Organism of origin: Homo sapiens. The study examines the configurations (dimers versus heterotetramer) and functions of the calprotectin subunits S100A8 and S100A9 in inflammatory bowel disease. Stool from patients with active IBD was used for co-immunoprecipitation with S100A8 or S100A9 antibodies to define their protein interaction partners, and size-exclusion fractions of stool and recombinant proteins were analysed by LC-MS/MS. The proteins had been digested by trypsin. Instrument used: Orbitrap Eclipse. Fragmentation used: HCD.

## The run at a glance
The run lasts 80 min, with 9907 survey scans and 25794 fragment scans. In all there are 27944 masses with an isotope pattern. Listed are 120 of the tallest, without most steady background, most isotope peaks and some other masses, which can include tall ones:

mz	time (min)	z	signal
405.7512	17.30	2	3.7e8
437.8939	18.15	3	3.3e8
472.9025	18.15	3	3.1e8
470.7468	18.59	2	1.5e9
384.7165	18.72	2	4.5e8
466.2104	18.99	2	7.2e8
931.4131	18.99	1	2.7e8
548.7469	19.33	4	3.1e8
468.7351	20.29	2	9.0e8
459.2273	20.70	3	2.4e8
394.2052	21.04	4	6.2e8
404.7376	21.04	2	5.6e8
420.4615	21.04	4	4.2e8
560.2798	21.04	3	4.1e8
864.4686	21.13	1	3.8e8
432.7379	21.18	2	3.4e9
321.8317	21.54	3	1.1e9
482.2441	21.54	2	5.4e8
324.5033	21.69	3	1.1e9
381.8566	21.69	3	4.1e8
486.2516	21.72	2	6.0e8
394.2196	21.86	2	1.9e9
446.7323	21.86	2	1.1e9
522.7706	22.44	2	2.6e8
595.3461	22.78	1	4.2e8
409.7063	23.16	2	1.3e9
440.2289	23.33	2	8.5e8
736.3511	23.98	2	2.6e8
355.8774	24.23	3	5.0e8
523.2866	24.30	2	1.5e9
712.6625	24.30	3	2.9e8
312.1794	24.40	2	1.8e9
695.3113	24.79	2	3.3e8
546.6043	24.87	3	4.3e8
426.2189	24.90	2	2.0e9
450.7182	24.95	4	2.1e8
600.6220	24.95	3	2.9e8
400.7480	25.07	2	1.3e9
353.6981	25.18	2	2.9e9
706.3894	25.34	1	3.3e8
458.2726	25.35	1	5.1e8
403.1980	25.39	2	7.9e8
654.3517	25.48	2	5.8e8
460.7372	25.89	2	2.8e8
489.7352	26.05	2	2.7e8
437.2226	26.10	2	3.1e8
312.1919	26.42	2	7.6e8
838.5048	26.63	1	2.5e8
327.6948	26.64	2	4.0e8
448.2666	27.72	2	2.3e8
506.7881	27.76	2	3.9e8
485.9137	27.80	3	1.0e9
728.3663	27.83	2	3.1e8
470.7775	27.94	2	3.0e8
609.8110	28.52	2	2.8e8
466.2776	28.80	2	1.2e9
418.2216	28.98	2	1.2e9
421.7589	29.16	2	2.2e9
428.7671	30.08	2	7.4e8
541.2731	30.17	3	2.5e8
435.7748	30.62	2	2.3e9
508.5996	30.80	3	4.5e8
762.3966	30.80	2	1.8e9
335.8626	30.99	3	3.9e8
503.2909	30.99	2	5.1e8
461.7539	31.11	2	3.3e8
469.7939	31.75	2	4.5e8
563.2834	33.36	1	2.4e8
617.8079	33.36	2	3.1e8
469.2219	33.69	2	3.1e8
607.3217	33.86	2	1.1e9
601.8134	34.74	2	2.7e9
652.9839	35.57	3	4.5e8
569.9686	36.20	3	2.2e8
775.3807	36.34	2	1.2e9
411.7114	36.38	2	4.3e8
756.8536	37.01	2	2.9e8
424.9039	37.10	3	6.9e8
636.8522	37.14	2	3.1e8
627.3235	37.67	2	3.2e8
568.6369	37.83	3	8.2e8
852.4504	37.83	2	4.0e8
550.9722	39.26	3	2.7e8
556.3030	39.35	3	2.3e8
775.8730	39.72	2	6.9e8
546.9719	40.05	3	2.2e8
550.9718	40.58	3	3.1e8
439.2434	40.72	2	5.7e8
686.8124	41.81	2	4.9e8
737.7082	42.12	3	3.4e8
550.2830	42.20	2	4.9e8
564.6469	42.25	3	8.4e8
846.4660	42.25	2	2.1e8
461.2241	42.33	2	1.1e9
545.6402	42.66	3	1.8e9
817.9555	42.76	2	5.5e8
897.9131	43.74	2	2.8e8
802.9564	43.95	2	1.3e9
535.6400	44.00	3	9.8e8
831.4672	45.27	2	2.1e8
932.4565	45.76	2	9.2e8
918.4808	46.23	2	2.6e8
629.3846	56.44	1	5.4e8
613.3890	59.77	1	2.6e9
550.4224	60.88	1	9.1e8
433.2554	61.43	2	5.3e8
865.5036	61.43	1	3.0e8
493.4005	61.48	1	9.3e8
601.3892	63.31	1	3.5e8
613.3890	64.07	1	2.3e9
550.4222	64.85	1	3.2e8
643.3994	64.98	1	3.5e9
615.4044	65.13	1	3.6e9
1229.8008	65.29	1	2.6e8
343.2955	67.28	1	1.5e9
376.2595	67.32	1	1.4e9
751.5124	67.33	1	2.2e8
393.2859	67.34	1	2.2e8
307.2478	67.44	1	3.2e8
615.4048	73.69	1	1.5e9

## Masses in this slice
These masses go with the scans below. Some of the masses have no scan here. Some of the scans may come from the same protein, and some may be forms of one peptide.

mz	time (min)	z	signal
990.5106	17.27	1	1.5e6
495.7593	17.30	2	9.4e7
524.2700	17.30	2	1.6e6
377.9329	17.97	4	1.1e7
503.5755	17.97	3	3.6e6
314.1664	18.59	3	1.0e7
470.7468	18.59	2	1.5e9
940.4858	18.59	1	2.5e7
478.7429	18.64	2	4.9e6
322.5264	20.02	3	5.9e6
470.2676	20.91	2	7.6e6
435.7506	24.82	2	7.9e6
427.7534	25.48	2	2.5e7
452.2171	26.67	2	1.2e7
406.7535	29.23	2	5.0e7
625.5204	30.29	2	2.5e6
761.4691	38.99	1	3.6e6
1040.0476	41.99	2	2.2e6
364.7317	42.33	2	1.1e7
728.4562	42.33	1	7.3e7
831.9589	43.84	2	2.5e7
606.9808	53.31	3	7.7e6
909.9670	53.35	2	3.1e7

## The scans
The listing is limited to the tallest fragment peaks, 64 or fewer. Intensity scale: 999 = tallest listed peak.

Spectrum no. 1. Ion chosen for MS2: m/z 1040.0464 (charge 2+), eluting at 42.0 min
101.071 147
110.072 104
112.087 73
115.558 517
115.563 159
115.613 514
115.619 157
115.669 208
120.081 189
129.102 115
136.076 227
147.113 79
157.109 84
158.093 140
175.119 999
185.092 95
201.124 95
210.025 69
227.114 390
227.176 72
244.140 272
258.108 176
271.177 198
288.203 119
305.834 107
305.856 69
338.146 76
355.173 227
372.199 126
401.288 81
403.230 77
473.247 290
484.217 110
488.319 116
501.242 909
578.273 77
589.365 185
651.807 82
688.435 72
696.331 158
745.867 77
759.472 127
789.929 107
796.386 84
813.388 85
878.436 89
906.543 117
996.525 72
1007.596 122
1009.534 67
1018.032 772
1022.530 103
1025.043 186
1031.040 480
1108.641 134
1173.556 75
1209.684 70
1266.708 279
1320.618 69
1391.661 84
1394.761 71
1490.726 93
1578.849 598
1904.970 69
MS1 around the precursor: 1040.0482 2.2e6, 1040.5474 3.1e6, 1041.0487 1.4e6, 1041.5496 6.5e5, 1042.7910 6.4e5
Marked peaks: 175.119 (y1) | 288.203 (y2) | 401.288 (y3) | 488.319 (y4) | 589.365 (y5) | 688.435 (y6) | 759.472 (y7) | 906.543 (y8) | 1007.596 (y9) | 1108.641 (y10) | 1209.684 (y11) | 1266.708 (y12) | 1394.761 (y13) | 1578.849 (y15) | 789.929 (y15²⁺) | 996.525 (y18²⁺) | 244.140 (b2) | 372.199 (b3) | 501.242 (b4) | 813.388 (b7) | 1173.556 (b11) | 1320.618 (b12) | 1391.661 (b13) | 696.331 (b13²⁺) | 1490.726 (b14) | 745.867 (b14²⁺) | 796.386 (b15²⁺) | 1904.970 (b18) | 157.109 (y1-H2O) | 158.093 (y1-NH3) | 271.177 (y2-NH3) | 227.114 (b2-NH3) | 355.173 (b3-NH3) | 484.217 (b4-NH3) | 578.273 (b11-H2O²⁺) | 651.807 (b12-H2O²⁺) | 473.247 (a4) | 1031.040 (precursor-H2O²⁺) | 185.092 (int(PS)) | 201.124 (int(VT)) | 227.176 (int(IL)) | 258.108 (int(QE)) | 101.071 (Q immonium) | 112.087 (R-NH3 immonium) | 120.081 (F immonium)
Shortlist:
- SRQEPSQGTTTFAVTSILR: 99%

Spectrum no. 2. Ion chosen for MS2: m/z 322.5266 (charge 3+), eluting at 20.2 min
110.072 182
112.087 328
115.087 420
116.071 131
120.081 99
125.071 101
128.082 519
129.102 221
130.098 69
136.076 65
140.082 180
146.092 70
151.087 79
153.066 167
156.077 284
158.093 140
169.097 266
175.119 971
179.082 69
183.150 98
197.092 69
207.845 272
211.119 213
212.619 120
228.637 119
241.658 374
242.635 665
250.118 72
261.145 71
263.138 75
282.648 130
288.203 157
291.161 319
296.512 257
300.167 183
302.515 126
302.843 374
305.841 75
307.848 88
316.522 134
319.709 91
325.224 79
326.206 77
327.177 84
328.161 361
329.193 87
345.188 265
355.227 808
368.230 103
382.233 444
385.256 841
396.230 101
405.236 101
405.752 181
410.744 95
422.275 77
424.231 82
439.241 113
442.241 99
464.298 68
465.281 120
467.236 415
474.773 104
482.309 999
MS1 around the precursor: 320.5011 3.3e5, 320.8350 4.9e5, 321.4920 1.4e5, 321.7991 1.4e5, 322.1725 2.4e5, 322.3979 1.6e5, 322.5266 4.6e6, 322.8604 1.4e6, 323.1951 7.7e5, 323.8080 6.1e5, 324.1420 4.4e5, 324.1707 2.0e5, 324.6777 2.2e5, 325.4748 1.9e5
Marked peaks: 175.119 (y1) | 288.203 (y2) | 385.256 (y3) | 327.177 (y5²⁺) | 405.236 (y6²⁺) | 291.161 (b4²⁺) | 396.230 (b6²⁺) | 158.093 (y1-NH3) | 368.230 (y3-NH3) | 282.648 (b4-NH3²⁺) | 422.275 (a3) | 316.522 (precursor-H2O³⁺) | 110.072 (H immonium) | 112.087 (R-NH3 immonium)
Shortlist:
- RRHMPLR: 90%

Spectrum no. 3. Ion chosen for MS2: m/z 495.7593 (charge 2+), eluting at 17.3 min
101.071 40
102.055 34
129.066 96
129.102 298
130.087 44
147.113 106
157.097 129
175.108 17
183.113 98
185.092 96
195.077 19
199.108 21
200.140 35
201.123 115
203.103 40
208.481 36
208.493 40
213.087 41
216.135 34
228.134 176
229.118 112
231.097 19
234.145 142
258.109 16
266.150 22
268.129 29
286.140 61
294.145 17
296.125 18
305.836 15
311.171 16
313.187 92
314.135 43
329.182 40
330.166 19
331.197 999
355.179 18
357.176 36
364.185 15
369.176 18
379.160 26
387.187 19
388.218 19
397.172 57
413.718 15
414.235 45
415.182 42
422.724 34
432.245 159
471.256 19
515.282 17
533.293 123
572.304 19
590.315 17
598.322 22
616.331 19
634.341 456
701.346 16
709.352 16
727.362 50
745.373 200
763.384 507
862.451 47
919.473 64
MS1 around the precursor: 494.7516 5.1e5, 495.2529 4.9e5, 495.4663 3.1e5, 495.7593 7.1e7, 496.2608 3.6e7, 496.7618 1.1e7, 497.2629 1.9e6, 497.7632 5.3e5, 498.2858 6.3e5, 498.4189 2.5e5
Marked peaks: 147.113 (y1) | 234.145 (y2) | 331.197 (y3) | 432.245 (y4) | 533.293 (y5) | 634.341 (y6) | 763.384 (y7) | 862.451 (y8) | 919.473 (y9) | 129.066 (b2) | 228.134 (b3) | 357.176 (b4) | 129.102 (y1-H2O) | 130.087 (y1-NH3) | 216.135 (y2-H2O) | 313.187 (y3-H2O) | 414.235 (y4-H2O) | 515.282 (y5-H2O) | 616.331 (y6-H2O) | 745.373 (y7-H2O) | 422.724 (y8-H2O²⁺) | 101.071 (a2) | 200.140 (a3) | 329.182 (a4) | 157.097 (int(GV)) | 175.108 (int(TT-CO)) | 185.092 (int(PS)) | 199.108 (int(TP)) | 201.123 (int(VE-CO)) | 203.103 (int(TT)) | 213.087 (int(ET-H2O)) | 229.118 (int(VE)) | 231.097 (int(ET)) | 268.129 (int(GVE-H2O)) | 286.140 (int(GVE)) | 330.166 (int(VET)) | 387.187 (int(GVET)) | 102.055 (E immonium)
Shortlist:
- AGVETTTPSK: 99%

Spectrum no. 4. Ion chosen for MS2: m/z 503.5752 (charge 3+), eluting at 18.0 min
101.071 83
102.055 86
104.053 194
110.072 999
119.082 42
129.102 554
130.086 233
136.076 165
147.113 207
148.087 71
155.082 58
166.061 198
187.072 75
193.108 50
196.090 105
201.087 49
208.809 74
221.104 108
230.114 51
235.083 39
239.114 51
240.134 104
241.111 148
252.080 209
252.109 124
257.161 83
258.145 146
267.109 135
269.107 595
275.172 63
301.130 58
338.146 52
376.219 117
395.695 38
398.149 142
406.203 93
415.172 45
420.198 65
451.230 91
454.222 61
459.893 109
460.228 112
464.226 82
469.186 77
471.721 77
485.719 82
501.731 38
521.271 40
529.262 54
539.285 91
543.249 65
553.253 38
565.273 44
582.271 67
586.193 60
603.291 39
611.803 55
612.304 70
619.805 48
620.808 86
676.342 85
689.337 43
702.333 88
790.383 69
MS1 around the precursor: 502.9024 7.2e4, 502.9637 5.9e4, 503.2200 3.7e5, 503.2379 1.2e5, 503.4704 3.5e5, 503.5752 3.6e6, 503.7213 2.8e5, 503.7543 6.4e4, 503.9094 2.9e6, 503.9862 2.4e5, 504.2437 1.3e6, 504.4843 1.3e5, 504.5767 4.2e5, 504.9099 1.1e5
Marked peaks: 147.113 (y1) | 275.172 (y2) | 376.219 (y3) | 539.285 (y4) | 676.342 (y5) | 790.383 (y6) | 395.695 (y6²⁺) | 464.226 (y7²⁺) | 620.808 (y10²⁺) | 689.337 (y11²⁺) | 459.893 (y11³⁺) | 269.107 (b2) | 398.149 (b3) | 469.186 (b4) | 582.271 (b5) | 485.719 (b8²⁺) | 129.102 (y1-H2O) | 130.086 (y1-NH3) | 257.161 (y2-H2O) | 258.145 (y2-NH3) | 521.271 (y4-H2O) | 611.803 (y10-H2O²⁺) | 241.111 (a2) | 201.087 (int(EA)) | 230.114 (int(TQ)) | 239.114 (int(HE-CO)) | 252.109 (int(HN)) | 267.109 (int(HE)) | 301.130 (int(HY)) | 338.146 (int(HEA)) | 415.172 (int(NHY)) | 451.230 (int(HEAL)) | 101.071 (Q immonium) | 102.055 (E immonium) | 104.053 (M immonium) | 110.072 (H immonium) | 136.076 (Y immonium) | 460.228 (y11³⁺ M+1) | 612.304 (y10-H2O²⁺ M+1)
Shortlist:
- MHEALHNHYTQK: 99%

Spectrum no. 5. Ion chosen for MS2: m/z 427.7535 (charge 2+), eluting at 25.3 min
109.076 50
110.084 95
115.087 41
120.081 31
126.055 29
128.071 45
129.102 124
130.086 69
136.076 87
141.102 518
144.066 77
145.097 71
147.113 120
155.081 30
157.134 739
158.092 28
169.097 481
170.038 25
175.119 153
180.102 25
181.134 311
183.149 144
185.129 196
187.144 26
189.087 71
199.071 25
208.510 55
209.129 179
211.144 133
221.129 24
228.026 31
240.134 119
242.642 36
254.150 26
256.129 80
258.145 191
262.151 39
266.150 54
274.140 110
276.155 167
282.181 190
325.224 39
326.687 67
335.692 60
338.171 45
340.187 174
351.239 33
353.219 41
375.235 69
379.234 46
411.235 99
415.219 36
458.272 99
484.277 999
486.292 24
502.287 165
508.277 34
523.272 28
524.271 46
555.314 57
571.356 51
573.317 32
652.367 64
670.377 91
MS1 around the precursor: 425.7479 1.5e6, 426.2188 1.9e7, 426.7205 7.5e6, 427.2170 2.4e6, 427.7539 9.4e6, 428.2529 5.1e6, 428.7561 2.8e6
Marked peaks: 147.113 (y1) | 276.155 (y2) | 486.292 (y4) | 670.377 (y6) | 335.692 (y6²⁺) | 185.129 (b2) | 282.181 (b3) | 129.102 (y1-H2O) | 130.086 (y1-NH3) | 258.145 (y2-H2O) | 555.314 (y5-H2O) | 652.367 (y6-H2O) | 326.687 (y6-H2O²⁺) | 157.134 (a2) | 340.187 (int(PIE)) | 524.271 (int(PSPIE))
Shortlist:
- ALPSPIEK: 95%

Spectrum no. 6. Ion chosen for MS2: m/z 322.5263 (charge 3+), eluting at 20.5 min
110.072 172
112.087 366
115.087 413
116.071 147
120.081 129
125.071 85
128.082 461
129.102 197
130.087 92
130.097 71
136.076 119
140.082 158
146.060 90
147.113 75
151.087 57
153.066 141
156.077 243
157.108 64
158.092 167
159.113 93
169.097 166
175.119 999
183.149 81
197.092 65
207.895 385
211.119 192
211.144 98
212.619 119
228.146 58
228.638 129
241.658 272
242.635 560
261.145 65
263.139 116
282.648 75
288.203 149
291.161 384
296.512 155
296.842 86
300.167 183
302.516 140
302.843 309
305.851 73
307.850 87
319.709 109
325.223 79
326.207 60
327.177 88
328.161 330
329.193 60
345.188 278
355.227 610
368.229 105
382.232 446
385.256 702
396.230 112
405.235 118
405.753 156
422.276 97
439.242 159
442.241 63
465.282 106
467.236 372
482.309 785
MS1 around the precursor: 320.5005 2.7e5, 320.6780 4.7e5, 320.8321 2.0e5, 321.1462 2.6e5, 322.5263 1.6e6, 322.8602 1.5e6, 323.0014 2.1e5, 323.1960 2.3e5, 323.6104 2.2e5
The same precursor as scan 2 and at about the same time. Shared peaks include that scan's b4²⁺, b6²⁺, y1, y2, y3, y5²⁺ and y6²⁺.
Marked peaks: 175.119 (y1) | 288.203 (y2) | 385.256 (y3) | 327.177 (y5²⁺) | 405.235 (y6²⁺) | 157.108 (b2²⁺) | 291.161 (b4²⁺) | 396.230 (b6²⁺) | 158.092 (y1-NH3) | 368.229 (y3-NH3) | 282.648 (b4-NH3²⁺) | 422.276 (a3) | 110.072 (H immonium) | 112.087 (R-NH3 immonium)
Shortlist:
- RRHMPLR: 90%

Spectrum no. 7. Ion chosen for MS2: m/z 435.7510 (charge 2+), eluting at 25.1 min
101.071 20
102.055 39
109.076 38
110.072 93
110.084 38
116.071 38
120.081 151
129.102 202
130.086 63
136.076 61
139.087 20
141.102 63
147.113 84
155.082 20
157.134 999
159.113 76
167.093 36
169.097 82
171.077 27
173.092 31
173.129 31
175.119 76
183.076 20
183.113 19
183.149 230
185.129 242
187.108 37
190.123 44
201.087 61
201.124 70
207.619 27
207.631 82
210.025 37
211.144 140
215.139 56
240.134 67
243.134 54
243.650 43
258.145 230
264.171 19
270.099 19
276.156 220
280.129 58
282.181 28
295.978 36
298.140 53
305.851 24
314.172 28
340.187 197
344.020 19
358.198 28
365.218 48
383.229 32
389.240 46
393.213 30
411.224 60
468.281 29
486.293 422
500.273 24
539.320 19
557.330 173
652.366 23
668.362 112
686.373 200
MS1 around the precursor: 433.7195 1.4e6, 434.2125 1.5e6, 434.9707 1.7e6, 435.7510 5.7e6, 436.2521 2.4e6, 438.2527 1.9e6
Relative to scan 5, this peptide measures about 16.00 Da heavier. Recurring here: that scan's b2, y1, y2 and y4. Shifted by that mass: that scan's y6 to 686.373.
Marked peaks: 147.113 (y1) | 276.156 (y2) | 389.240 (y3) | 486.293 (y4) | 243.650 (y4²⁺) | 686.373 (y6) | 185.129 (b2) | 129.102 (y1-H2O) | 130.086 (y1-NH3) | 258.145 (y2-H2O) | 468.281 (y4-H2O) | 668.362 (y6-H2O) | 157.134 (a2) | 173.092 (int(P(ox)S-CO)) | 183.076 (int(P(ox)S-H2O)) | 183.149 (int(PI-CO)) | 201.087 (int(P(ox)S)) | 211.144 (int(PI)) | 215.139 (int(IE-CO)) | 243.134 (int(IE)) | 280.129 (int(P(ox)SP-H2O)) | 298.140 (int(P(ox)SP)) | 314.172 (int(LP(ox)S)) | 340.187 (int(PIE)) | 411.224 (int(LP(ox)SP)) | 102.055 (E immonium)
Shortlist:
- ALP(ox)SPIEK: 60%
- another sequence or form: 40%

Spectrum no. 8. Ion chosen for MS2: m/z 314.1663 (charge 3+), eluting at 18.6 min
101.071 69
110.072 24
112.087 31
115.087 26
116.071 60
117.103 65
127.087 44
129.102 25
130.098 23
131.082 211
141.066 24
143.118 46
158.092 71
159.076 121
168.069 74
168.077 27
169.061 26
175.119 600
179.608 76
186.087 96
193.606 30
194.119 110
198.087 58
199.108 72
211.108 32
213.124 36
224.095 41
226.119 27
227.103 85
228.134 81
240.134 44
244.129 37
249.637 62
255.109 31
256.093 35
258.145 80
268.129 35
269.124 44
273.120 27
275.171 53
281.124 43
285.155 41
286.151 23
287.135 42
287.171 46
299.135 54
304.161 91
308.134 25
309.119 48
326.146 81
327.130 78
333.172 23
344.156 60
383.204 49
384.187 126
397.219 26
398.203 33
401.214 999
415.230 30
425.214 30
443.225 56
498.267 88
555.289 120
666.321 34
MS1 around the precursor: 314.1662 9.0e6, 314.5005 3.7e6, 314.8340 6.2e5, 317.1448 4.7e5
Marked peaks: 175.119 (y1) | 304.161 (y2) | 401.214 (y3) | 498.267 (y4) | 249.637 (y4²⁺) | 555.289 (y5) | 285.155 (y8³⁺) | 159.076 (b2) | 258.145 (b3) | 443.225 (b5) | 158.092 (y1-NH3) | 286.151 (y2-H2O) | 287.135 (y2-NH3) | 383.204 (y3-H2O) | 384.187 (y3-NH3) | 666.321 (y6-NH3) | 333.172 (y6-H2O²⁺) | 141.066 (b2-H2O) | 240.134 (b3-H2O) | 425.214 (b5-H2O) | 131.082 (a2) | 415.230 (a5) | 186.087 (int(QG)) | 199.108 (int(PE-CO)) | 227.103 (int(PE)) | 228.134 (int(VQ)) | 101.071 (Q immonium) | 112.087 (R-NH3 immonium)
Shortlist:
- SAVQGPPER: 99%

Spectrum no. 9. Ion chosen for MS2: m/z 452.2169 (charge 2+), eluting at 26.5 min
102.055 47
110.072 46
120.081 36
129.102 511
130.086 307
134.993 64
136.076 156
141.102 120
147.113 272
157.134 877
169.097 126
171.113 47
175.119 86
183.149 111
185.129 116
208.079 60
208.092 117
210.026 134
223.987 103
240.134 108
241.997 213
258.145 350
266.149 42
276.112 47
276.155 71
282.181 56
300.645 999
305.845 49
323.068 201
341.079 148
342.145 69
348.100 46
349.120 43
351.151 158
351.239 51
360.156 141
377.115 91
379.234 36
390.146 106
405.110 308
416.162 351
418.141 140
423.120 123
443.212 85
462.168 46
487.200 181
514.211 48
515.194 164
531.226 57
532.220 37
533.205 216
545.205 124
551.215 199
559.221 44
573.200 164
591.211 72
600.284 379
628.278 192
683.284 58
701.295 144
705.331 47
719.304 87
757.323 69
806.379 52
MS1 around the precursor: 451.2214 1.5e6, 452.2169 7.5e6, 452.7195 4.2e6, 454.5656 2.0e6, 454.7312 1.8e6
Marked peaks: 147.113 (y1) | 276.155 (y2) | 515.194 (b4) | 628.278 (b5) | 757.323 (b6) | 129.102 (y1-H2O) | 130.086 (y1-NH3) | 258.145 (y2-H2O) | 102.055 (a1) | 487.200 (a4) | 600.284 (a5) | 443.212 (precursor-H2O²⁺) | 110.072 (H immonium)
Shortlist:
- EHM(ox)TLEK: 25%
- another sequence or form: 75%

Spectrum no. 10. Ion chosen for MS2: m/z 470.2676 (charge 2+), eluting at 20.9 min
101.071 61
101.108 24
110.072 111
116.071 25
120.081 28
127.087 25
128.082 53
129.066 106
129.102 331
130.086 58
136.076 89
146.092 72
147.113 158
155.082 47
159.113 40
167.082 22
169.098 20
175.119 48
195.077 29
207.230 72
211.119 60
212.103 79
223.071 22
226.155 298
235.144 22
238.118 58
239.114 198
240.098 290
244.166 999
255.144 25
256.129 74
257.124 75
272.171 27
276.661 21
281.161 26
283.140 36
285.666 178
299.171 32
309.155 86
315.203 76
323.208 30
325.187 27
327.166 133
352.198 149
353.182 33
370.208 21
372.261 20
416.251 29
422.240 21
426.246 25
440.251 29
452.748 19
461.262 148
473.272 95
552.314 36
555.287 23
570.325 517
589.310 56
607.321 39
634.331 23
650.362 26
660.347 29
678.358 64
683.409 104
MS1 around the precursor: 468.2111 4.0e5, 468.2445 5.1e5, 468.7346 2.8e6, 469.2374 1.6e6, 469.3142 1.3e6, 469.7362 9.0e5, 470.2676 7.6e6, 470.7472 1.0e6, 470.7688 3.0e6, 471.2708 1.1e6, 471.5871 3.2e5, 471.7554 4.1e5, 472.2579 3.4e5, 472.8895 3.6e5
Marked peaks: 147.113 (y1) | 244.166 (y2) | 315.203 (y3) | 416.251 (y4) | 473.272 (y5) | 570.325 (y6) | 285.666 (y6²⁺) | 683.409 (y7) | 257.124 (b2) | 370.208 (b3) | 129.102 (y1-H2O) | 130.086 (y1-NH3) | 226.155 (y2-H2O) | 552.314 (y6-H2O) | 276.661 (y6-H2O²⁺) | 239.114 (b2-H2O) | 240.098 (b2-NH3) | 352.198 (b3-H2O) | 353.182 (b3-NH3) | 607.321 (b6-H2O) | 678.358 (b7-H2O) | 101.071 (a1) | 461.262 (precursor-H2O²⁺) | 127.087 (int(PG-CO)) | 155.082 (int(PG)) | 169.098 (int(AP)) | 238.118 (int(PGT-H2O)) | 256.129 (int(PGT)) | 327.166 (int(PGTA)) | 101.108 (K immonium)
Shortlist:
- QQLPGTAPK: 99%

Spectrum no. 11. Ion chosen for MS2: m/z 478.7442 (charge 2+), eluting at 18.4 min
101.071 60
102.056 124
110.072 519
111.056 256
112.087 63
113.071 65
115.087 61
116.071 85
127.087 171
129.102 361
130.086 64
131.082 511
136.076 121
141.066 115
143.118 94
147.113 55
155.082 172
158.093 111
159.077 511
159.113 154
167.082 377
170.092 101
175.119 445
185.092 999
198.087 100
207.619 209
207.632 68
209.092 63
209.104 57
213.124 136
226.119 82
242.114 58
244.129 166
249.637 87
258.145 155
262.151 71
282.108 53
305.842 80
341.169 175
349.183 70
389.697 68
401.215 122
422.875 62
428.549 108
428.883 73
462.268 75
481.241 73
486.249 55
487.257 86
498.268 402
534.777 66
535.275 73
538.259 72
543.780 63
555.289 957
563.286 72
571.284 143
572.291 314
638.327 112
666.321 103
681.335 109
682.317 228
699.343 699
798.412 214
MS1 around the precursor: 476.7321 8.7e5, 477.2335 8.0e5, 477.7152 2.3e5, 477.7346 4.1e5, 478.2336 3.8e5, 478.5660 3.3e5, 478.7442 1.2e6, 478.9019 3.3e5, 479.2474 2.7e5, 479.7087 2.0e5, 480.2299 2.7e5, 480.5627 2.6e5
Marked peaks: no ion series assigned
Shortlist: no confident match

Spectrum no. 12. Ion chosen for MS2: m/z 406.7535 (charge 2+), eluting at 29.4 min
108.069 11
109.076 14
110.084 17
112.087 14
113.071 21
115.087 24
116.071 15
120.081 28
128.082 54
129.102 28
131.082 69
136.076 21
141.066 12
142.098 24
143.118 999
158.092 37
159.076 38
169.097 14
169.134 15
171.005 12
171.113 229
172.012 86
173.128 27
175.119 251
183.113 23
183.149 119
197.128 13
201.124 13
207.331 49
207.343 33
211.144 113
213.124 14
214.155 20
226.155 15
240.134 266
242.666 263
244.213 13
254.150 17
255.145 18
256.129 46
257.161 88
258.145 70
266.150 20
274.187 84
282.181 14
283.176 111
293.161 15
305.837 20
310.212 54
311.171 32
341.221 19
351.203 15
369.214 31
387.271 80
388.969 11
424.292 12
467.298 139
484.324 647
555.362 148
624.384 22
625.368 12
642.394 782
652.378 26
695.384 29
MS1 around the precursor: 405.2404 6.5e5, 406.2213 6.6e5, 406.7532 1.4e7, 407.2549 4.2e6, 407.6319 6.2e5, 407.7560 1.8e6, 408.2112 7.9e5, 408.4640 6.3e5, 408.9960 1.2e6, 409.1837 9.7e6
Marked peaks: no ion series assigned
Shortlist: no peptide assigned

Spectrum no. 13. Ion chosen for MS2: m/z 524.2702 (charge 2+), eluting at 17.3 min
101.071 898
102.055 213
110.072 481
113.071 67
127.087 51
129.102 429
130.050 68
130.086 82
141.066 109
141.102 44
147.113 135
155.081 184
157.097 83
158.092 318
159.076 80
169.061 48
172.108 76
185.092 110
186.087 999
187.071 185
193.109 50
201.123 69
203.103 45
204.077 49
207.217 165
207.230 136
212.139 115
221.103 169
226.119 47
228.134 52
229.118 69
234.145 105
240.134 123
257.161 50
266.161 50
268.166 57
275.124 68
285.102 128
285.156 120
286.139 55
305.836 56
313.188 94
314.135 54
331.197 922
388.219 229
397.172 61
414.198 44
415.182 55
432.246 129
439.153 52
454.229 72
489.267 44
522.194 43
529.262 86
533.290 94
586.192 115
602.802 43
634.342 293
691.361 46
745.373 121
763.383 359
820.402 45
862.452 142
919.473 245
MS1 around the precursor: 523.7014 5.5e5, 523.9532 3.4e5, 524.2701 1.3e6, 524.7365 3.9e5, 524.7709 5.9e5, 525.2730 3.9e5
Against scan 3, this peptide measures about 57.02 Da heavier. Recurring here: scan 3's y2, y3, y4, y5, y6, y7, y8 and y9. Moved by the same mass: scan 3's b2 to 186.087, b3 to 285.156, b4 to 414.198.
Marked peaks: 147.113 (y1) | 234.145 (y2) | 331.197 (y3) | 432.246 (y4) | 533.290 (y5) | 634.342 (y6) | 763.383 (y7) | 862.452 (y8) | 919.473 (y9) | 186.087 (b2) | 285.156 (b3) | 414.198 (b4) | 129.102 (y1-H2O) | 130.086 (y1-NH3) | 313.188 (y3-H2O) | 745.373 (y7-H2O) | 101.071 (a1) | 158.092 (a2) | 257.161 (a3) | 157.097 (int(GV)) | 185.092 (int(PS)) | 201.123 (int(VE-CO)) | 203.103 (int(TT)) | 229.118 (int(VE)) | 286.139 (int(GVE)) | 102.055 (E immonium)
Shortlist:
- (cam)-AGVETTTPSK: 85%
- another sequence or form: 15%

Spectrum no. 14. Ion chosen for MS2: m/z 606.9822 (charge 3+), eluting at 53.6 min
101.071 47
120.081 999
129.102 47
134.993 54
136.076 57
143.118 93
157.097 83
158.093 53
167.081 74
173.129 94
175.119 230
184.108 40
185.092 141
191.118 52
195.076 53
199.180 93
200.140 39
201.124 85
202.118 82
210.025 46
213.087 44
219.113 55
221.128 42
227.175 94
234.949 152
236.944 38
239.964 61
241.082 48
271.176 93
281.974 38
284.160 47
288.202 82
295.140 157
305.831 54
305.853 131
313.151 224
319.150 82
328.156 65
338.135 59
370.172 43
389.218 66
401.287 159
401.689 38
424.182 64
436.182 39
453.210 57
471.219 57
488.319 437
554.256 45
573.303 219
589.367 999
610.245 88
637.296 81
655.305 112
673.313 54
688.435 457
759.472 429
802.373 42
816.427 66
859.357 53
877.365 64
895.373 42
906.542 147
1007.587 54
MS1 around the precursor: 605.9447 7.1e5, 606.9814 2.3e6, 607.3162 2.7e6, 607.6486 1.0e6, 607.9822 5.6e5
Against scan 1, this peptide measures about 260.15 Da lighter. The peaks in common include scan 1's y2, y3, y4, y5, y6, y7, y8 and y9. Moved by the same mass: that scan's b4 to 241.082 (b2 here).
Marked peaks: 175.119 (y1) | 288.202 (y2) | 401.287 (y3) | 488.319 (y4) | 589.367 (y5) | 688.435 (y6) | 759.472 (y7) | 906.542 (y8) | 1007.587 (y9) | 241.082 (b2) | 338.135 (b3) | 610.245 (b6) | 158.093 (y1-NH3) | 271.176 (y2-NH3) | 895.373 (b9-H2O) | 213.087 (a2) | 157.097 (int(PS-CO)) | 167.081 (int(PS-H2O)) | 173.129 (int(VT-CO)) | 185.092 (int(PS)) | 191.118 (int(FA-CO)) | 199.180 (int(IL-CO)) | 201.124 (int(VT)) | 219.113 (int(FA)) | 227.175 (int(IL)) | 295.140 (int(PSQ-H2O)) | 313.151 (int(PSQ)) | 370.172 (int(PSQG)) | 471.219 (int(PSQGT)) | 101.071 (Q immonium) | 120.081 (F immonium)
Shortlist:
- (pyro)-QEPSQGTTTFAVTSILR: 99%

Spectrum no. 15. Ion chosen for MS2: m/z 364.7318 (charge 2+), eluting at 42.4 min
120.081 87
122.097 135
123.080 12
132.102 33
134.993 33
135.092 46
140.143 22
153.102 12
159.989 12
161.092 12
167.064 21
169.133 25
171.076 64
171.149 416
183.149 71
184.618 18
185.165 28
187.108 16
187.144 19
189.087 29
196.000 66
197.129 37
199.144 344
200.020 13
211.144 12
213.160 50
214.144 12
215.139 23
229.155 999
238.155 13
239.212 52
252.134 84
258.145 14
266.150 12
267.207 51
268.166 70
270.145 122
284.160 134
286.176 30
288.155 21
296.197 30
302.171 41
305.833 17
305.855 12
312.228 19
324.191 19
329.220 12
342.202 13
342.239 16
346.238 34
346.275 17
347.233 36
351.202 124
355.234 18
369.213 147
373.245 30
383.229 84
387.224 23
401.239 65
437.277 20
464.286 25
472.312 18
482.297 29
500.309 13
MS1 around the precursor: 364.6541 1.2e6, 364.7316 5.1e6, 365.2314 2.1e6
Marked peaks: 132.102 (y1) | 229.155 (y2) | 342.239 (y3) | 199.144 (b2) | 286.176 (b3) | 387.224 (b4) | 500.309 (b5) | 211.144 (y2-H2O) | 268.166 (b3-H2O) | 369.213 (b4-H2O) | 482.297 (b5-H2O) | 171.149 (a2) | 472.312 (a5) | 161.092 (int(ST-CO)) | 171.076 (int(ST-H2O)) | 187.108 (int(VS)) | 187.144 (int(TL-CO)) | 189.087 (int(ST)) | 197.129 (int(TL-H2O)) | 215.139 (int(TL)) | 270.145 (int(VST-H2O)) | 284.160 (int(STL-H2O)) | 288.155 (int(VST)) | 302.171 (int(STL)) | 401.239 (int(VSTL))
Shortlist:
- VVSTLPI: 90%

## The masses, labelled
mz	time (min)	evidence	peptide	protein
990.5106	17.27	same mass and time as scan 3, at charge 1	AGVETTTPSK	IGLC2 (or a close relative)
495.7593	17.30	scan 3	AGVETTTPSK	IGLC2 (or a close relative)
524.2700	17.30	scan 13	(cam)-AGVETTTPSK	IGLC2 (or a close relative)
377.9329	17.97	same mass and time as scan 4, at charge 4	MHEALHNHYTQK	-
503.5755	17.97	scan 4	MHEALHNHYTQK	-
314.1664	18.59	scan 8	SAVQGPPER	IGHA1 (or a close relative)
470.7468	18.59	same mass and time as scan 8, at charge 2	SAVQGPPER	IGHA1 (or a close relative)
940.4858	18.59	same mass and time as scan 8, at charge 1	SAVQGPPER	IGHA1 (or a close relative)
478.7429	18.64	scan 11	not assigned	-
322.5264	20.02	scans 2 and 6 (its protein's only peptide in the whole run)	RRHMPLR	GALNT6 (rests on one peptide)
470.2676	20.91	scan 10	QQLPGTAPK	IGLV1-47 (or a close relative)
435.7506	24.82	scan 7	ALP(ox)SPIEK (uncertain)	-
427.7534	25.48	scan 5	ALPSPIEK	-
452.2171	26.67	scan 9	EHM(ox)TLEK (only a guess)	SYNE1, if the peptide is right
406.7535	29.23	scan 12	not assigned	-
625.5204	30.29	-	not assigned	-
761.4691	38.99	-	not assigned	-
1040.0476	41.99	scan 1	SRQEPSQGTTTFAVTSILR	IGHA1
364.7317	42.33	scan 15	VVSTLPI	-
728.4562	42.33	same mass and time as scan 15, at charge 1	VVSTLPI	-
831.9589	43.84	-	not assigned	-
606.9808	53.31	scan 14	(pyro)-QEPSQGTTTFAVTSILR	IGHA1
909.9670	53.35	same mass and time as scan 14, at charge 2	(pyro)-QEPSQGTTTFAVTSILR	IGHA1

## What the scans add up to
- Scans 1, 8 and 14: 3 peptides of Immunoglobulin heavy constant alpha 1 (IGHA1, P01876). These scans cover residues 169-177 and 281-299 of its 398 residues. 1 of the peptides could also come from a close relative.